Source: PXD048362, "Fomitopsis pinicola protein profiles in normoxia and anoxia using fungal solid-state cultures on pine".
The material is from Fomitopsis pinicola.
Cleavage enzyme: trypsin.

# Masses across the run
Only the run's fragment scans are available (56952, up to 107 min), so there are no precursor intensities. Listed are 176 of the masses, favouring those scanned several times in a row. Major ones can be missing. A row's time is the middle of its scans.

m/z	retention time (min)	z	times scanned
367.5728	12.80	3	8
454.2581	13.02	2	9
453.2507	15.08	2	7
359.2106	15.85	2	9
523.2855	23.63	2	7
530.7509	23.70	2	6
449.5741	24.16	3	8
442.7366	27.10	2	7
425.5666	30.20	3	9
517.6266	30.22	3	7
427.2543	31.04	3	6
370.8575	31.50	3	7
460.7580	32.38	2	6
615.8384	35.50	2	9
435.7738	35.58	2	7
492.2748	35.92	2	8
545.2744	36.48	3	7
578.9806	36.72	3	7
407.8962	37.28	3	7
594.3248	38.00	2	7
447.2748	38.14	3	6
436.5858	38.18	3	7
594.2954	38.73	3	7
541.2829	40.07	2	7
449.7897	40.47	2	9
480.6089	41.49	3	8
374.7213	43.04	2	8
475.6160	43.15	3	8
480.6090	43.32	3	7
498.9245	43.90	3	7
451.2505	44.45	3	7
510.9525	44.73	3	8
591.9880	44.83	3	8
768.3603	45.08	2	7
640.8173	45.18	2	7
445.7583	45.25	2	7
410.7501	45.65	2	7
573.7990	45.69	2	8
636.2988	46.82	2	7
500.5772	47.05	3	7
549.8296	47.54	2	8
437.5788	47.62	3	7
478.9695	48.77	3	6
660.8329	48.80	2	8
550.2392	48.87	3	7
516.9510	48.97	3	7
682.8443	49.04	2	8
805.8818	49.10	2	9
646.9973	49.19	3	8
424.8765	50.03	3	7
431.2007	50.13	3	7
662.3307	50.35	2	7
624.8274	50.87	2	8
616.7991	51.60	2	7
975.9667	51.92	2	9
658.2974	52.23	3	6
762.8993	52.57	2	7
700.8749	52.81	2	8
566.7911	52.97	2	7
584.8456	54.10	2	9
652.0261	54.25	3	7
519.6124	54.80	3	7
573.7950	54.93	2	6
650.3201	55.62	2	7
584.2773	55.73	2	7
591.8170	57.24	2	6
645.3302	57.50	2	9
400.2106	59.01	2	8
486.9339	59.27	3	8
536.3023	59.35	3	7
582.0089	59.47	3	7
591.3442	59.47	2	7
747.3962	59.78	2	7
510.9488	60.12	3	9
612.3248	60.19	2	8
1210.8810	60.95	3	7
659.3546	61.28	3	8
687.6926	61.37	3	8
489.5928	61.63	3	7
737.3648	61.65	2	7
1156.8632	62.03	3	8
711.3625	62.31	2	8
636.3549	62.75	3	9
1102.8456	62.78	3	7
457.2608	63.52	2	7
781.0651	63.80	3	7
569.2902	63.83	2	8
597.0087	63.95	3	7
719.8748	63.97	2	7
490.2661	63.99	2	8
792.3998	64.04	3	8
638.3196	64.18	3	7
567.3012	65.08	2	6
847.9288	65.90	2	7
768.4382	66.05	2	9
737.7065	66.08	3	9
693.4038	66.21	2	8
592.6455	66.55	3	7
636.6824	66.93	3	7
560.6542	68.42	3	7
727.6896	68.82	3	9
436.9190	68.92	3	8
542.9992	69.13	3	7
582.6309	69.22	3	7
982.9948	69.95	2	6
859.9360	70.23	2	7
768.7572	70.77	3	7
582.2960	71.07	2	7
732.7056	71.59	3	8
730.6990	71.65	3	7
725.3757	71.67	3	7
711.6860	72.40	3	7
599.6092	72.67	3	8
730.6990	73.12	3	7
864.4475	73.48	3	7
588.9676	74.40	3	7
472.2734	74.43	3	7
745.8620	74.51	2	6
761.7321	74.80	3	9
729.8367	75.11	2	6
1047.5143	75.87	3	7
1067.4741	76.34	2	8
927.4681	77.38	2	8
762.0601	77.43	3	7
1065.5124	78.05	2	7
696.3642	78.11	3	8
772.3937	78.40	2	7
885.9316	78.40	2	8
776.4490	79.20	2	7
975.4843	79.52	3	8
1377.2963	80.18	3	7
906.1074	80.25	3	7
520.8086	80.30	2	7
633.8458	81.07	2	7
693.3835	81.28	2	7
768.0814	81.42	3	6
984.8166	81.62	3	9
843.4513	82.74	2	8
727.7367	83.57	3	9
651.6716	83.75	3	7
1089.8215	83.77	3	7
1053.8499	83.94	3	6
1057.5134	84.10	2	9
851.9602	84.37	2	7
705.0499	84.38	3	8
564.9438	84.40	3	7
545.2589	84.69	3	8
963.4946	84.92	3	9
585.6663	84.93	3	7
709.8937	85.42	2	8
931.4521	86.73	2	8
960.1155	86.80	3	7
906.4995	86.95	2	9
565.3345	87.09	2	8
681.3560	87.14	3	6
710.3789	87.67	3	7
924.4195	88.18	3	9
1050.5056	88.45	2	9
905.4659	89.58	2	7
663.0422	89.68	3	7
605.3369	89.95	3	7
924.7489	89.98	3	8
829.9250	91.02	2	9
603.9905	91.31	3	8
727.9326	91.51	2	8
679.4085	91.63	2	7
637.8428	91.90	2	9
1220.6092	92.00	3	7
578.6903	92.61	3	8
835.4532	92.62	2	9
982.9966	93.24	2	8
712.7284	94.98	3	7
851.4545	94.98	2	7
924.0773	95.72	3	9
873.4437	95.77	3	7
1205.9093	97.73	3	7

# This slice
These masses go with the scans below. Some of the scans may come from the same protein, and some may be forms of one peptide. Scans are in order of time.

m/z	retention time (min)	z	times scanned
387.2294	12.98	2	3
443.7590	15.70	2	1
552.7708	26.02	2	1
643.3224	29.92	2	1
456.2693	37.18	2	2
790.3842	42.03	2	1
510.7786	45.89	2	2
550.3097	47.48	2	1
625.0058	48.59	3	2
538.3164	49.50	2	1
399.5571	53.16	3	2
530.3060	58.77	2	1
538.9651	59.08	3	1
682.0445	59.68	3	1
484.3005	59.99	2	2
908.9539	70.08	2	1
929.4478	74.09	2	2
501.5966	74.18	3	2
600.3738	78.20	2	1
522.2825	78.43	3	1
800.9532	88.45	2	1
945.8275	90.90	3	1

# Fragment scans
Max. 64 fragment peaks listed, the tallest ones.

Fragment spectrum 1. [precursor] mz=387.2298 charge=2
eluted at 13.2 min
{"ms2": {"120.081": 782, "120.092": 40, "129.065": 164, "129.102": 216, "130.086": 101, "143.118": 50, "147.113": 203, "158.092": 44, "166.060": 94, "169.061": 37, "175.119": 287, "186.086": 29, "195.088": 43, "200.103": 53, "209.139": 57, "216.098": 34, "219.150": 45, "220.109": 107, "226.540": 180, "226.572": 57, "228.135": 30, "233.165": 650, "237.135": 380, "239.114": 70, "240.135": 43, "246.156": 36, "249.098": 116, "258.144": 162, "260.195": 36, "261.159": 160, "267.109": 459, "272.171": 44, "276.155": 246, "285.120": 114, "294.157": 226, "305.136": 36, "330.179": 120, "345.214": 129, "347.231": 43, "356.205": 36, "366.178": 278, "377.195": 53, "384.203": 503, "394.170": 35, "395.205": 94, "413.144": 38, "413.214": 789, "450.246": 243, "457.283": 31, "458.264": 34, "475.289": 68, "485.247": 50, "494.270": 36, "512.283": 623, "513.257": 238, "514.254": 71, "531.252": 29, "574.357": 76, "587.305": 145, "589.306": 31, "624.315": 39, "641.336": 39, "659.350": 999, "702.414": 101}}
Peaks accounted for: 147.113 y1; 260.195 y2; 347.231 y3; 475.289 y4; 574.357 y5; 702.414 y7; 129.065 b2; 200.103 b3; 514.254 b6; 129.102 y1-H2O; 130.086 y1-NH3; 457.283 y4-H2O; 458.264 y4-NH3
Putative IDs:
* AGAVQSIK (confidence 0.90)
From: Vacuolar protein 8 (DAEQUDRAFT_728898, A0A165P1U0, Daedalea quercina)

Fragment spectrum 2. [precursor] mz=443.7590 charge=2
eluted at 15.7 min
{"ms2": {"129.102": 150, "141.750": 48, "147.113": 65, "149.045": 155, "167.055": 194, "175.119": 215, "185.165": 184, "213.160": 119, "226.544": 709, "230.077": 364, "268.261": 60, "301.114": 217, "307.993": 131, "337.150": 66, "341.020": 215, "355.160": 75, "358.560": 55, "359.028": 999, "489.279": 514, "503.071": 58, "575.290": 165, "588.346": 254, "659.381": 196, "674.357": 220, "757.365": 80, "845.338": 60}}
Peaks accounted for: 175.119 y1; 575.290 y5; 674.357 y6; 213.160 b2; 185.165 a2
Putative IDs:
* VLVTGQNR (confidence 0.60)
From: PAN2-PAN3 deadenylation complex subunit PAN3 (PAN3, A0A165LTP8, Daedalea quercina), if the peptide is right
Probable co-eluting peptide: DNAVGAVSR (2+), giving 230.077 b2; 301.114 b3; 489.279 y5; 588.346 y6; 659.381 y7

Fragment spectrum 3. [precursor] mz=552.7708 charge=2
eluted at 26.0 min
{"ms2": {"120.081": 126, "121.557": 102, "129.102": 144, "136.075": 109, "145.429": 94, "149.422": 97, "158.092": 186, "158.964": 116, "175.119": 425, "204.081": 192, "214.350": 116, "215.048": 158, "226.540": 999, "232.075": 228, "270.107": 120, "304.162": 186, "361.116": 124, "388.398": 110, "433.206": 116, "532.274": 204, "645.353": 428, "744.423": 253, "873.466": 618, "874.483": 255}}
Peaks accounted for: 175.119 y1; 304.162 y2; 433.206 y3; 532.274 y4; 645.353 y5; 744.423 y6; 873.466 y7; 232.075 b2; 361.116 b3; 158.092 y1-NH3; 204.081 a2
Putative IDs:
* AC[+57.0215]EVIVEER (confidence 0.99)
From: Helicase C-terminal domain-containing protein (FOMPIDRAFT_1142996, S8EI76, Fomitopsis schrenkii)

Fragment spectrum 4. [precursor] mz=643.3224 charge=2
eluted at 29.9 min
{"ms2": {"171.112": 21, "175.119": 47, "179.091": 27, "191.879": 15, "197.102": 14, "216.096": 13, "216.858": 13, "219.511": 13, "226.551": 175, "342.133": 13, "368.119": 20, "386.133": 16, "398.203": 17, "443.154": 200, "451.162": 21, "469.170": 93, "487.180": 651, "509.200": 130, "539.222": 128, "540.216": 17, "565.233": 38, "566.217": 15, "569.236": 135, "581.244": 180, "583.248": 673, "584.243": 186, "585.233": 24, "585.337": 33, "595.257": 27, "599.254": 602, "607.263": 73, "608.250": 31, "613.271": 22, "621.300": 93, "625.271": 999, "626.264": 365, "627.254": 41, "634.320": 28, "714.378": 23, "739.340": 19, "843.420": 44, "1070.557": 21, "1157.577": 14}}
Peaks accounted for: 175.119 y1; 585.337 y5; 714.378 y6; 843.420 y7; 1070.557 y9; 1157.577 y10; 216.096 b2; 634.320 parent-H2O²⁺
Putative IDs:
* QSNIEEPEAIR (confidence 0.90)
From: Helicase C-terminal domain-containing protein (FOMPIDRAFT_1142996, S8EI76, Fomitopsis schrenkii)

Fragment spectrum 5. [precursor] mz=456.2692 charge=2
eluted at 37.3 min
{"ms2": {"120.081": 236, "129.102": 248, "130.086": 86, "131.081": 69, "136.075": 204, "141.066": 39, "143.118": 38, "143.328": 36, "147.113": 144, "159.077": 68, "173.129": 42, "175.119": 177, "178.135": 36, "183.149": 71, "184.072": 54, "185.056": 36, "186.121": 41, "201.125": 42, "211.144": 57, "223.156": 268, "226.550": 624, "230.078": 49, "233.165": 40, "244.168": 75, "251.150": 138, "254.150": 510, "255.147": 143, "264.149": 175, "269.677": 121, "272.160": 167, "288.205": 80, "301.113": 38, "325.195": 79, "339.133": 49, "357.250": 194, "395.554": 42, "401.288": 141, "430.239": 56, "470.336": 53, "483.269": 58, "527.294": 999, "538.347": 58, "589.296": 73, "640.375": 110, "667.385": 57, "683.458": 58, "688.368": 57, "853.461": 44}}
Peaks accounted for: 175.119 y1; 430.239 y4; 527.294 y5; 264.149 y5²⁺; 159.077 b2; 272.160 b3; 640.375 b7; 255.147 y2-NH3; 141.066 b2-H2O; 254.150 b3-H2O; 131.081 a2; 244.168 a3; 173.129 int. SL-CO; 183.149 int. LP-CO; 201.125 int. SL; 211.144 int. LP
Putative IDs:
* ASLLPGTPR (confidence 0.99)
From: ABC transporter domain-containing protein (FOMPIDRAFT_1026913, S8FY86, Fomitopsis schrenkii)

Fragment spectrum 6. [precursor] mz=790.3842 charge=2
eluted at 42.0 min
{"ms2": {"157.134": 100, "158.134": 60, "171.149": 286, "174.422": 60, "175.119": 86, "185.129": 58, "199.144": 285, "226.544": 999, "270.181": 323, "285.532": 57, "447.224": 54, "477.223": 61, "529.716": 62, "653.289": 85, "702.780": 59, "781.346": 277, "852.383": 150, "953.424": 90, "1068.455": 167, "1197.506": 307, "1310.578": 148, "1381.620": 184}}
Peaks accounted for: 175.119 y1; 653.289 y5; 781.346 y7; 852.383 y8; 953.424 y9; 477.223 y9²⁺; 1068.455 y10; 1197.506 y11; 1310.578 y12; 1381.620 y13; 199.144 b2; 270.181 b3; 171.149 a2; 157.134 int. AI-CO; 185.129 int. AI
Putative IDs:
* VVAIEDTAGAGEYER (confidence 0.99)
From: Helicase C-terminal domain-containing protein (FOMPIDRAFT_1142996, S8EI76, Fomitopsis schrenkii)

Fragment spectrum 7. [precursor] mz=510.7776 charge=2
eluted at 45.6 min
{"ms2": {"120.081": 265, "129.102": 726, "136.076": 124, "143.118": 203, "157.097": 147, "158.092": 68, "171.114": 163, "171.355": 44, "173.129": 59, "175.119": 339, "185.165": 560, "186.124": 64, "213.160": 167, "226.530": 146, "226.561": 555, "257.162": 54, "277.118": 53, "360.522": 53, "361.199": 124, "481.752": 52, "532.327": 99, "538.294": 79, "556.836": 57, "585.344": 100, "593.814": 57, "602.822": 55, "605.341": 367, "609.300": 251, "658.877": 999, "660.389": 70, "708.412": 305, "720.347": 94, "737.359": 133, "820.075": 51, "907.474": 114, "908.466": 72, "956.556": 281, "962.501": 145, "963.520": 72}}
Peaks accounted for: 175.119 y1; 609.300 y5; 737.359 y6; 907.474 y8; 171.114 b2; 158.092 y1-NH3; 143.118 a2; 120.081 immonium F
Putative IDs:
* LGLQGTEFR (confidence 0.99)
From: Helicase C-terminal domain-containing protein (FOMPIDRAFT_1142996, S8EI76, Fomitopsis schrenkii)

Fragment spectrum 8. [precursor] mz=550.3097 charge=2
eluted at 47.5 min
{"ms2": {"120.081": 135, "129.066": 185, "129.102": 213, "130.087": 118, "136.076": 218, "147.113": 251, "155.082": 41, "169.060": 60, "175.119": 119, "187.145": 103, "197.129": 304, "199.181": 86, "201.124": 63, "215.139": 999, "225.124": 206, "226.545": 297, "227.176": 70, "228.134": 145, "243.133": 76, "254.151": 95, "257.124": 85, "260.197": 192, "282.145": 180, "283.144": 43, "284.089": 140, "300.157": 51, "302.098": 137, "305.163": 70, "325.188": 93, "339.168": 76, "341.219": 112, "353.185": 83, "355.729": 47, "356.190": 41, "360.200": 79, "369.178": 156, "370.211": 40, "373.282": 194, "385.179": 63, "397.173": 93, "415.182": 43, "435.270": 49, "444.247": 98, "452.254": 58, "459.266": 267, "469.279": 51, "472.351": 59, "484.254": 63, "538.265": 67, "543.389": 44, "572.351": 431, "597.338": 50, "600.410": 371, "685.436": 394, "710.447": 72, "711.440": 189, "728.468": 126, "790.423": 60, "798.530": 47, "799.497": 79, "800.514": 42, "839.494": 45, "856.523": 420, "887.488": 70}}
Peaks accounted for: 175.119 y1; 360.200 y3; 459.266 y4; 572.351 y5; 685.436 y6; 302.098 b3; 415.182 b4; 169.060 b2-H2O; 284.089 b3-H2O; 397.173 b4-H2O; 341.219 int. IVQ
Putative IDs:
* EGDILIVQGR (confidence 0.99)
From: ABC transporter domain-containing protein (FOMPIDRAFT_1026913, S8FY86, Fomitopsis schrenkii)
Probable co-eluting peptide: EIGAQGAVLLK (2+), giving 147.113 y1; 243.133 b2; 260.197 y2; 300.157 b3; 373.282 y3; 472.351 y4; 543.389 y5; 600.410 y6; 728.468 y7; 856.523 y9

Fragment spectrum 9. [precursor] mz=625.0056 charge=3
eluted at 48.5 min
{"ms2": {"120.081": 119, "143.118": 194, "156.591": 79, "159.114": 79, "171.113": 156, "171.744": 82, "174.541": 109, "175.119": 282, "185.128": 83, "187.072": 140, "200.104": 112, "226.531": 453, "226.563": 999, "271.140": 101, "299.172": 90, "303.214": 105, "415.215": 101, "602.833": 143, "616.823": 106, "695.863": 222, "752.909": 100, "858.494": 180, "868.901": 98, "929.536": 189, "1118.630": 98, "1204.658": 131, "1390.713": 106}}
Peaks accounted for: 175.119 y1; 303.214 y2; 858.494 y7; 929.536 y8; 1204.658 y11; 602.833 y11²⁺; 1390.713 y13; 695.863 y13²⁺; 171.113 b2; 299.172 b3; 143.118 a2; 271.140 int. AQA
Putative IDs:
* VAQALGESSTAEEALLKR (confidence 0.90)
From: Helicase C-terminal domain-containing protein (FOMPIDRAFT_1142996, S8EI76, Fomitopsis schrenkii)

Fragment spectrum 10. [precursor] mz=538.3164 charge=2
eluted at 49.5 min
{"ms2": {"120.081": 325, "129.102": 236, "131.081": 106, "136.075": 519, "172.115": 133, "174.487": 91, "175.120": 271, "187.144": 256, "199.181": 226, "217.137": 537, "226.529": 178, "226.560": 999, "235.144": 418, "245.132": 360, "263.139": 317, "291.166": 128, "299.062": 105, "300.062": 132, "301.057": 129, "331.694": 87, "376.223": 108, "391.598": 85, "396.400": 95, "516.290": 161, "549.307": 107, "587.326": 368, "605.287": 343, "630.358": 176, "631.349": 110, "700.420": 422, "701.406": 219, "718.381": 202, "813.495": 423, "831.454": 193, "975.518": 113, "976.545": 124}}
Peaks accounted for: 175.120 y1; 516.290 y4; 587.326 y5; 813.495 y7; 263.139 b2; 376.223 b3; 245.132 b2-H2O; 235.144 a2; 136.075 immonium Y
Putative IDs:
* VYLLAVNQR (confidence 0.99)
From: Helicase C-terminal domain-containing protein (FOMPIDRAFT_1142996, S8EI76, Fomitopsis schrenkii)

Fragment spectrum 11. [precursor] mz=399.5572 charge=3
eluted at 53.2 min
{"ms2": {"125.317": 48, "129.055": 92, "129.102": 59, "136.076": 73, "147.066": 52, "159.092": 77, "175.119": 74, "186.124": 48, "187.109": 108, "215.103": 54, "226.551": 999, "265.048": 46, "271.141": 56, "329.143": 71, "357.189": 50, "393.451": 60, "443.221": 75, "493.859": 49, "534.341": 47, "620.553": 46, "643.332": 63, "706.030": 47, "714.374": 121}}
Peaks accounted for: 175.119 y1; 443.221 y3; 643.332 y5; 714.374 y6
Putative IDs:
* IGVNVASLMHR (confidence 0.90)
From: Helicase C-terminal domain-containing protein (FOMPIDRAFT_1142996, S8EI76, Fomitopsis schrenkii)

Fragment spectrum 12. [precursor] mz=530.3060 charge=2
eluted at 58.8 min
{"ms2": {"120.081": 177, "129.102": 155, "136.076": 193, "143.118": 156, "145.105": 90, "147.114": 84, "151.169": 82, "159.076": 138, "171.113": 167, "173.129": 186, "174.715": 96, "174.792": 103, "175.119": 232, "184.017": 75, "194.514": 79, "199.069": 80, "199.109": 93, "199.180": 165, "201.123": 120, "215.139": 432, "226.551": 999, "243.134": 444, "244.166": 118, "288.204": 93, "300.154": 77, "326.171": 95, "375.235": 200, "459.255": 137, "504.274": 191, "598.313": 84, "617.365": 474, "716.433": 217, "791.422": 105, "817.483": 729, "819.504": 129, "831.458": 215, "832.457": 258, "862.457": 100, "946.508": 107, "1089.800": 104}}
Peaks accounted for: 175.119 y1; 288.204 y2; 375.235 y3; 504.274 y4; 617.365 y5; 716.433 y6; 817.483 y7; 946.508 y8; 243.134 b2; 326.171 b3-H2O; 215.139 a2; 173.129 int. TV-CO; 201.123 int. TV
Putative IDs:
* LETVLESLR (confidence 0.99)
From: Helicase C-terminal domain-containing protein (FOMPIDRAFT_1142996, S8EI76, Fomitopsis schrenkii)

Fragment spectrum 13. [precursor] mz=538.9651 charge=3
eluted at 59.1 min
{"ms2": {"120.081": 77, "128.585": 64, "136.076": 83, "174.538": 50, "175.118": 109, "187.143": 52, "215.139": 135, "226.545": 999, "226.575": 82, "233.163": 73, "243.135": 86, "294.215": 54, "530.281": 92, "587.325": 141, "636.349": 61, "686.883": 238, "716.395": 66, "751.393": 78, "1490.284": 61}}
Peaks accounted for: 175.118 y1; 530.281 y9²⁺; 636.349 y11²⁺; 686.883 y12²⁺; 751.393 y13²⁺; 243.135 b2; 215.139 a2
Putative IDs:
* LETVLESLRGQVDR (confidence 0.90)
From: Helicase C-terminal domain-containing protein (FOMPIDRAFT_1142996, S8EI76, Fomitopsis schrenkii)

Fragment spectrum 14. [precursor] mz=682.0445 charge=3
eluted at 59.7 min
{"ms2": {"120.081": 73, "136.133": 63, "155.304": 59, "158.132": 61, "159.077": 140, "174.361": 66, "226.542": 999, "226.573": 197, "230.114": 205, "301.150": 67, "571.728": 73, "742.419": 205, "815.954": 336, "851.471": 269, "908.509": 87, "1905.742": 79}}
Peaks accounted for: 742.419 y13²⁺; 815.954 y14²⁺; 851.471 y15²⁺; 159.077 b2; 230.114 b3; 120.081 immonium F
Putative IDs:
* SAALAFAEITEKEVRPVGR (confidence 0.90)
From: Vacuolar protein 8 (DAEQUDRAFT_728898, A0A165P1U0, Daedalea quercina)

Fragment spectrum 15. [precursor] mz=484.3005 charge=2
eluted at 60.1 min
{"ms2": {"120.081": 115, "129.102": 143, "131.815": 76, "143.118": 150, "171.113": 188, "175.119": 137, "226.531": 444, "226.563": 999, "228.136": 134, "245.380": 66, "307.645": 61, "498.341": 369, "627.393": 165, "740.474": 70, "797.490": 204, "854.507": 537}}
Peaks accounted for: 175.119 y1; 498.341 y4; 627.393 y5; 740.474 y6; 797.490 y7; 854.507 y8; 171.113 b2; 228.136 b3; 143.118 a2
Putative IDs:
* LGGLEPLIR (confidence 0.99)
From: Vacuolar protein 8 (DAEQUDRAFT_728898, A0A165P1U0, Daedalea quercina)

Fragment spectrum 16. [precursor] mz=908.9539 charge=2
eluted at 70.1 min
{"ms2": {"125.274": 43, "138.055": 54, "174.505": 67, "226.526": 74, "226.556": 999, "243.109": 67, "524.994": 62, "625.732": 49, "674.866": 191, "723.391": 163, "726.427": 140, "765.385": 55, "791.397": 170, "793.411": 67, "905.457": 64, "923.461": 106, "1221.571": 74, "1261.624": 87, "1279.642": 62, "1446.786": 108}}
Peaks accounted for: 791.397 y7; 1261.624 y11; 243.109 b2
Putative IDs:
* QNIAEIDEIPSTVEMK (confidence 0.60)
From: Helicase C-terminal domain-containing protein (FOMPIDRAFT_1142996, S8EI76, Fomitopsis schrenkii), if the peptide is right

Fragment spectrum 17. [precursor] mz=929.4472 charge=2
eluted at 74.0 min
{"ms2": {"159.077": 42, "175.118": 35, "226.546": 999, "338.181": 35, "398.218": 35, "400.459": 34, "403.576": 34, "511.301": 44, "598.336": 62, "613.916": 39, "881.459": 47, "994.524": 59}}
Peaks accounted for: 398.218 b3; 511.301 b4; 598.336 b5; 881.459 b8; 994.524 b9
Putative IDs:
* FIHLSPEGIQEDSESAV (confidence 0.90)
From: ABC transporter domain-containing protein (FOMPIDRAFT_1026913, S8FY86, Fomitopsis schrenkii)

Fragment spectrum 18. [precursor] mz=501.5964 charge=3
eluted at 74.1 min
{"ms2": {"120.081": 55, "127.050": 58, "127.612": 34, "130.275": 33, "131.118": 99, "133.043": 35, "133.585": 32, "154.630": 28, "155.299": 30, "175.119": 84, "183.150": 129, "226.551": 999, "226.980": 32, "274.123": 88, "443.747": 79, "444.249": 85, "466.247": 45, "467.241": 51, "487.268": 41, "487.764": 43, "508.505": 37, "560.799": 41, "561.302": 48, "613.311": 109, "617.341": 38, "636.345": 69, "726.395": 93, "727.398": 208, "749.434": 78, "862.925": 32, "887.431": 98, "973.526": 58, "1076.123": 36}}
Peaks accounted for: 175.119 y1; 636.345 y5; 749.434 y6; 443.747 y7²⁺; 973.526 y8; 487.268 y8²⁺; 560.799 y9²⁺; 617.341 y10²⁺; 444.249 y11³⁺; 120.081 immonium F; 561.302 y9²⁺ iso1
Putative IDs:
* GDPIFSHINFSLR (confidence 0.99)
From: ABC transporter domain-containing protein (FOMPIDRAFT_1026913, S8FY86, Fomitopsis schrenkii)

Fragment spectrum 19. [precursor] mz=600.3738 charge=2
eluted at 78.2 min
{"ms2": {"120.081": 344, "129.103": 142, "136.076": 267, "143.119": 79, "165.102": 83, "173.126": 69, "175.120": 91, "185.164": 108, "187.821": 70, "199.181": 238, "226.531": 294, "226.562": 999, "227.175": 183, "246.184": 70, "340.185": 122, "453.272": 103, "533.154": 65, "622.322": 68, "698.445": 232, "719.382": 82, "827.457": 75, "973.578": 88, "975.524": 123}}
Peaks accounted for: 246.184 y2; 698.445 y6; 973.578 y8; 227.175 b2; 129.103 y1-H2O; 199.181 a2; 340.185 int. PEI; 453.272 int. PEII; 120.081 immonium F
Putative IDs:
* LLFQPEIIVK (confidence 0.70)
From: Tricalbin (FOMPIDRAFT_1157566, S8G238, Fomitopsis schrenkii), if the peptide is right

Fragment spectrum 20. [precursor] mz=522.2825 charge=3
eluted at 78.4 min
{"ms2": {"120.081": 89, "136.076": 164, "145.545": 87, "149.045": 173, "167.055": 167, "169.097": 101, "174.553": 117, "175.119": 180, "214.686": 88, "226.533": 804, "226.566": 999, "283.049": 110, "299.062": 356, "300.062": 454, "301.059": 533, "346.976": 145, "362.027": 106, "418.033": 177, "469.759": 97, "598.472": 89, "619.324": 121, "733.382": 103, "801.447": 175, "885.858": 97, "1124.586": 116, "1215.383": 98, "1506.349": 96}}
Peaks accounted for: 175.119 y1; 801.447 y7; 469.759 y8²⁺; 1124.586 y10; 619.324 y11²⁺; 733.382 y13²⁺
Putative IDs:
* VDLLDAHDLLAVDR (confidence 0.90)
From: Tricalbin (FOMPIDRAFT_1157566, S8G238, Fomitopsis schrenkii)

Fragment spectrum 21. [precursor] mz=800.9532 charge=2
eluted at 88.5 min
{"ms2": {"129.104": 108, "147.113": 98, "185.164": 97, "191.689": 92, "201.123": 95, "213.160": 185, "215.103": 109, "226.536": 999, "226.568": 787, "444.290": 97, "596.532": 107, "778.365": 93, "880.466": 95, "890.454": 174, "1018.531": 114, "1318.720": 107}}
Peaks accounted for: 147.113 y1; 444.290 y4; 890.454 y8; 1018.531 y9; 213.160 b2; 129.104 y1-H2O; 185.164 a2
Putative IDs:
* LVASLVQLMDSPSLK (confidence 0.90)
From: Vacuolar protein 8 (DAEQUDRAFT_728898, A0A165P1U0, Daedalea quercina)

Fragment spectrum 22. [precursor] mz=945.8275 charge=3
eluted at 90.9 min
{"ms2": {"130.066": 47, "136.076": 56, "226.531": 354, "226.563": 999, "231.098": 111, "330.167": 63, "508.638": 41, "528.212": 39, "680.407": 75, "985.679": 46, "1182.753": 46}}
Peaks accounted for: 680.407 y6; 231.098 b2; 330.167 b3; 136.076 immonium Y
Putative IDs:
* TEVVNNNLNPEWDQIIYIPVHSLK (confidence 0.60)
From: Tricalbin (FOMPIDRAFT_1157566, S8G238, Fomitopsis schrenkii), if the peptide is right

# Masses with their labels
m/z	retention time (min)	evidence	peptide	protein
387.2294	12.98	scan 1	AGAVQSIK	Vacuolar protein 8 (A0A165P1U0)
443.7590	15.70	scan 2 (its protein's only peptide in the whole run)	VLVTGQNR (uncertain)	PAN3, if the peptide is right (rests on one peptide)
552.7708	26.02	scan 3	AC[+57.0215]EVIVEER	Helicase C-terminal domain-containing protein (S8EI76)
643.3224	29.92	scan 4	QSNIEEPEAIR	Helicase C-terminal domain-containing protein (S8EI76)
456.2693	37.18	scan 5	ASLLPGTPR	ABC transporter domain-containing protein (S8FY86)
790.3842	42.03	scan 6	VVAIEDTAGAGEYER	Helicase C-terminal domain-containing protein (S8EI76)
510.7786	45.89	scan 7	LGLQGTEFR	Helicase C-terminal domain-containing protein (S8EI76)
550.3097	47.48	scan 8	EGDILIVQGR	ABC transporter domain-containing protein (S8FY86)
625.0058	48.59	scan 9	VAQALGESSTAEEALLKR	Helicase C-terminal domain-containing protein (S8EI76)
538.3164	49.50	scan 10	VYLLAVNQR	Helicase C-terminal domain-containing protein (S8EI76)
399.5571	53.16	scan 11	IGVNVASLMHR	Helicase C-terminal domain-containing protein (S8EI76)
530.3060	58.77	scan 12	LETVLESLR	Helicase C-terminal domain-containing protein (S8EI76)
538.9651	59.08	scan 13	LETVLESLRGQVDR	Helicase C-terminal domain-containing protein (S8EI76)
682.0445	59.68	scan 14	SAALAFAEITEKEVRPVGR	Vacuolar protein 8 (A0A165P1U0)
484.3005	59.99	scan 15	LGGLEPLIR	Vacuolar protein 8 (A0A165P1U0)
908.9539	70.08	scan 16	QNIAEIDEIPSTVEMK (uncertain)	Helicase C-terminal domain-containing protein (S8EI76), if the peptide is right
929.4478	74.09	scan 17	FIHLSPEGIQEDSESAV	ABC transporter domain-containing protein (S8FY86)
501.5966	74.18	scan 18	GDPIFSHINFSLR	ABC transporter domain-containing protein (S8FY86)
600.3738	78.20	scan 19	LLFQPEIIVK (uncertain)	Tricalbin (S8G238), if the peptide is right
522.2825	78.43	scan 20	VDLLDAHDLLAVDR	Tricalbin (S8G238)
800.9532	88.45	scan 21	LVASLVQLMDSPSLK	Vacuolar protein 8 (A0A165P1U0)
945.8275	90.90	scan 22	TEVVNNNLNPEWDQIIYIPVHSLK (uncertain)	Tricalbin (S8G238), if the peptide is right

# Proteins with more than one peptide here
- Scans 1, 14, 15 and 21: 4 peptides of Vacuolar protein 8 (DAEQUDRAFT_728898, A0A165P1U0, Daedalea quercina). These scans cover residues 70-88, 129-137, 256-270 and 379-386 of its 622 residues.
- Scans 3, 4, 6, 7, 9, 10, 11, 12 and 13: 9 peptides of Helicase C-terminal domain-containing protein (FOMPIDRAFT_1142996, S8EI76, Fomitopsis schrenkii). These scans cover residues 285-293, 797-805, 905-915, 1045-1059, 1084-1094, 1332-1345, 1803-1820 and 1837-1845 of its 2211 residues. Scan 16 may belong here too.
- Scans 5, 8, 17 and 18: 4 peptides of ABC transporter domain-containing protein (FOMPIDRAFT_1026913, S8FY86, Fomitopsis schrenkii). These scans cover residues 18-40, 88-96 and 223-239 of its 239 residues.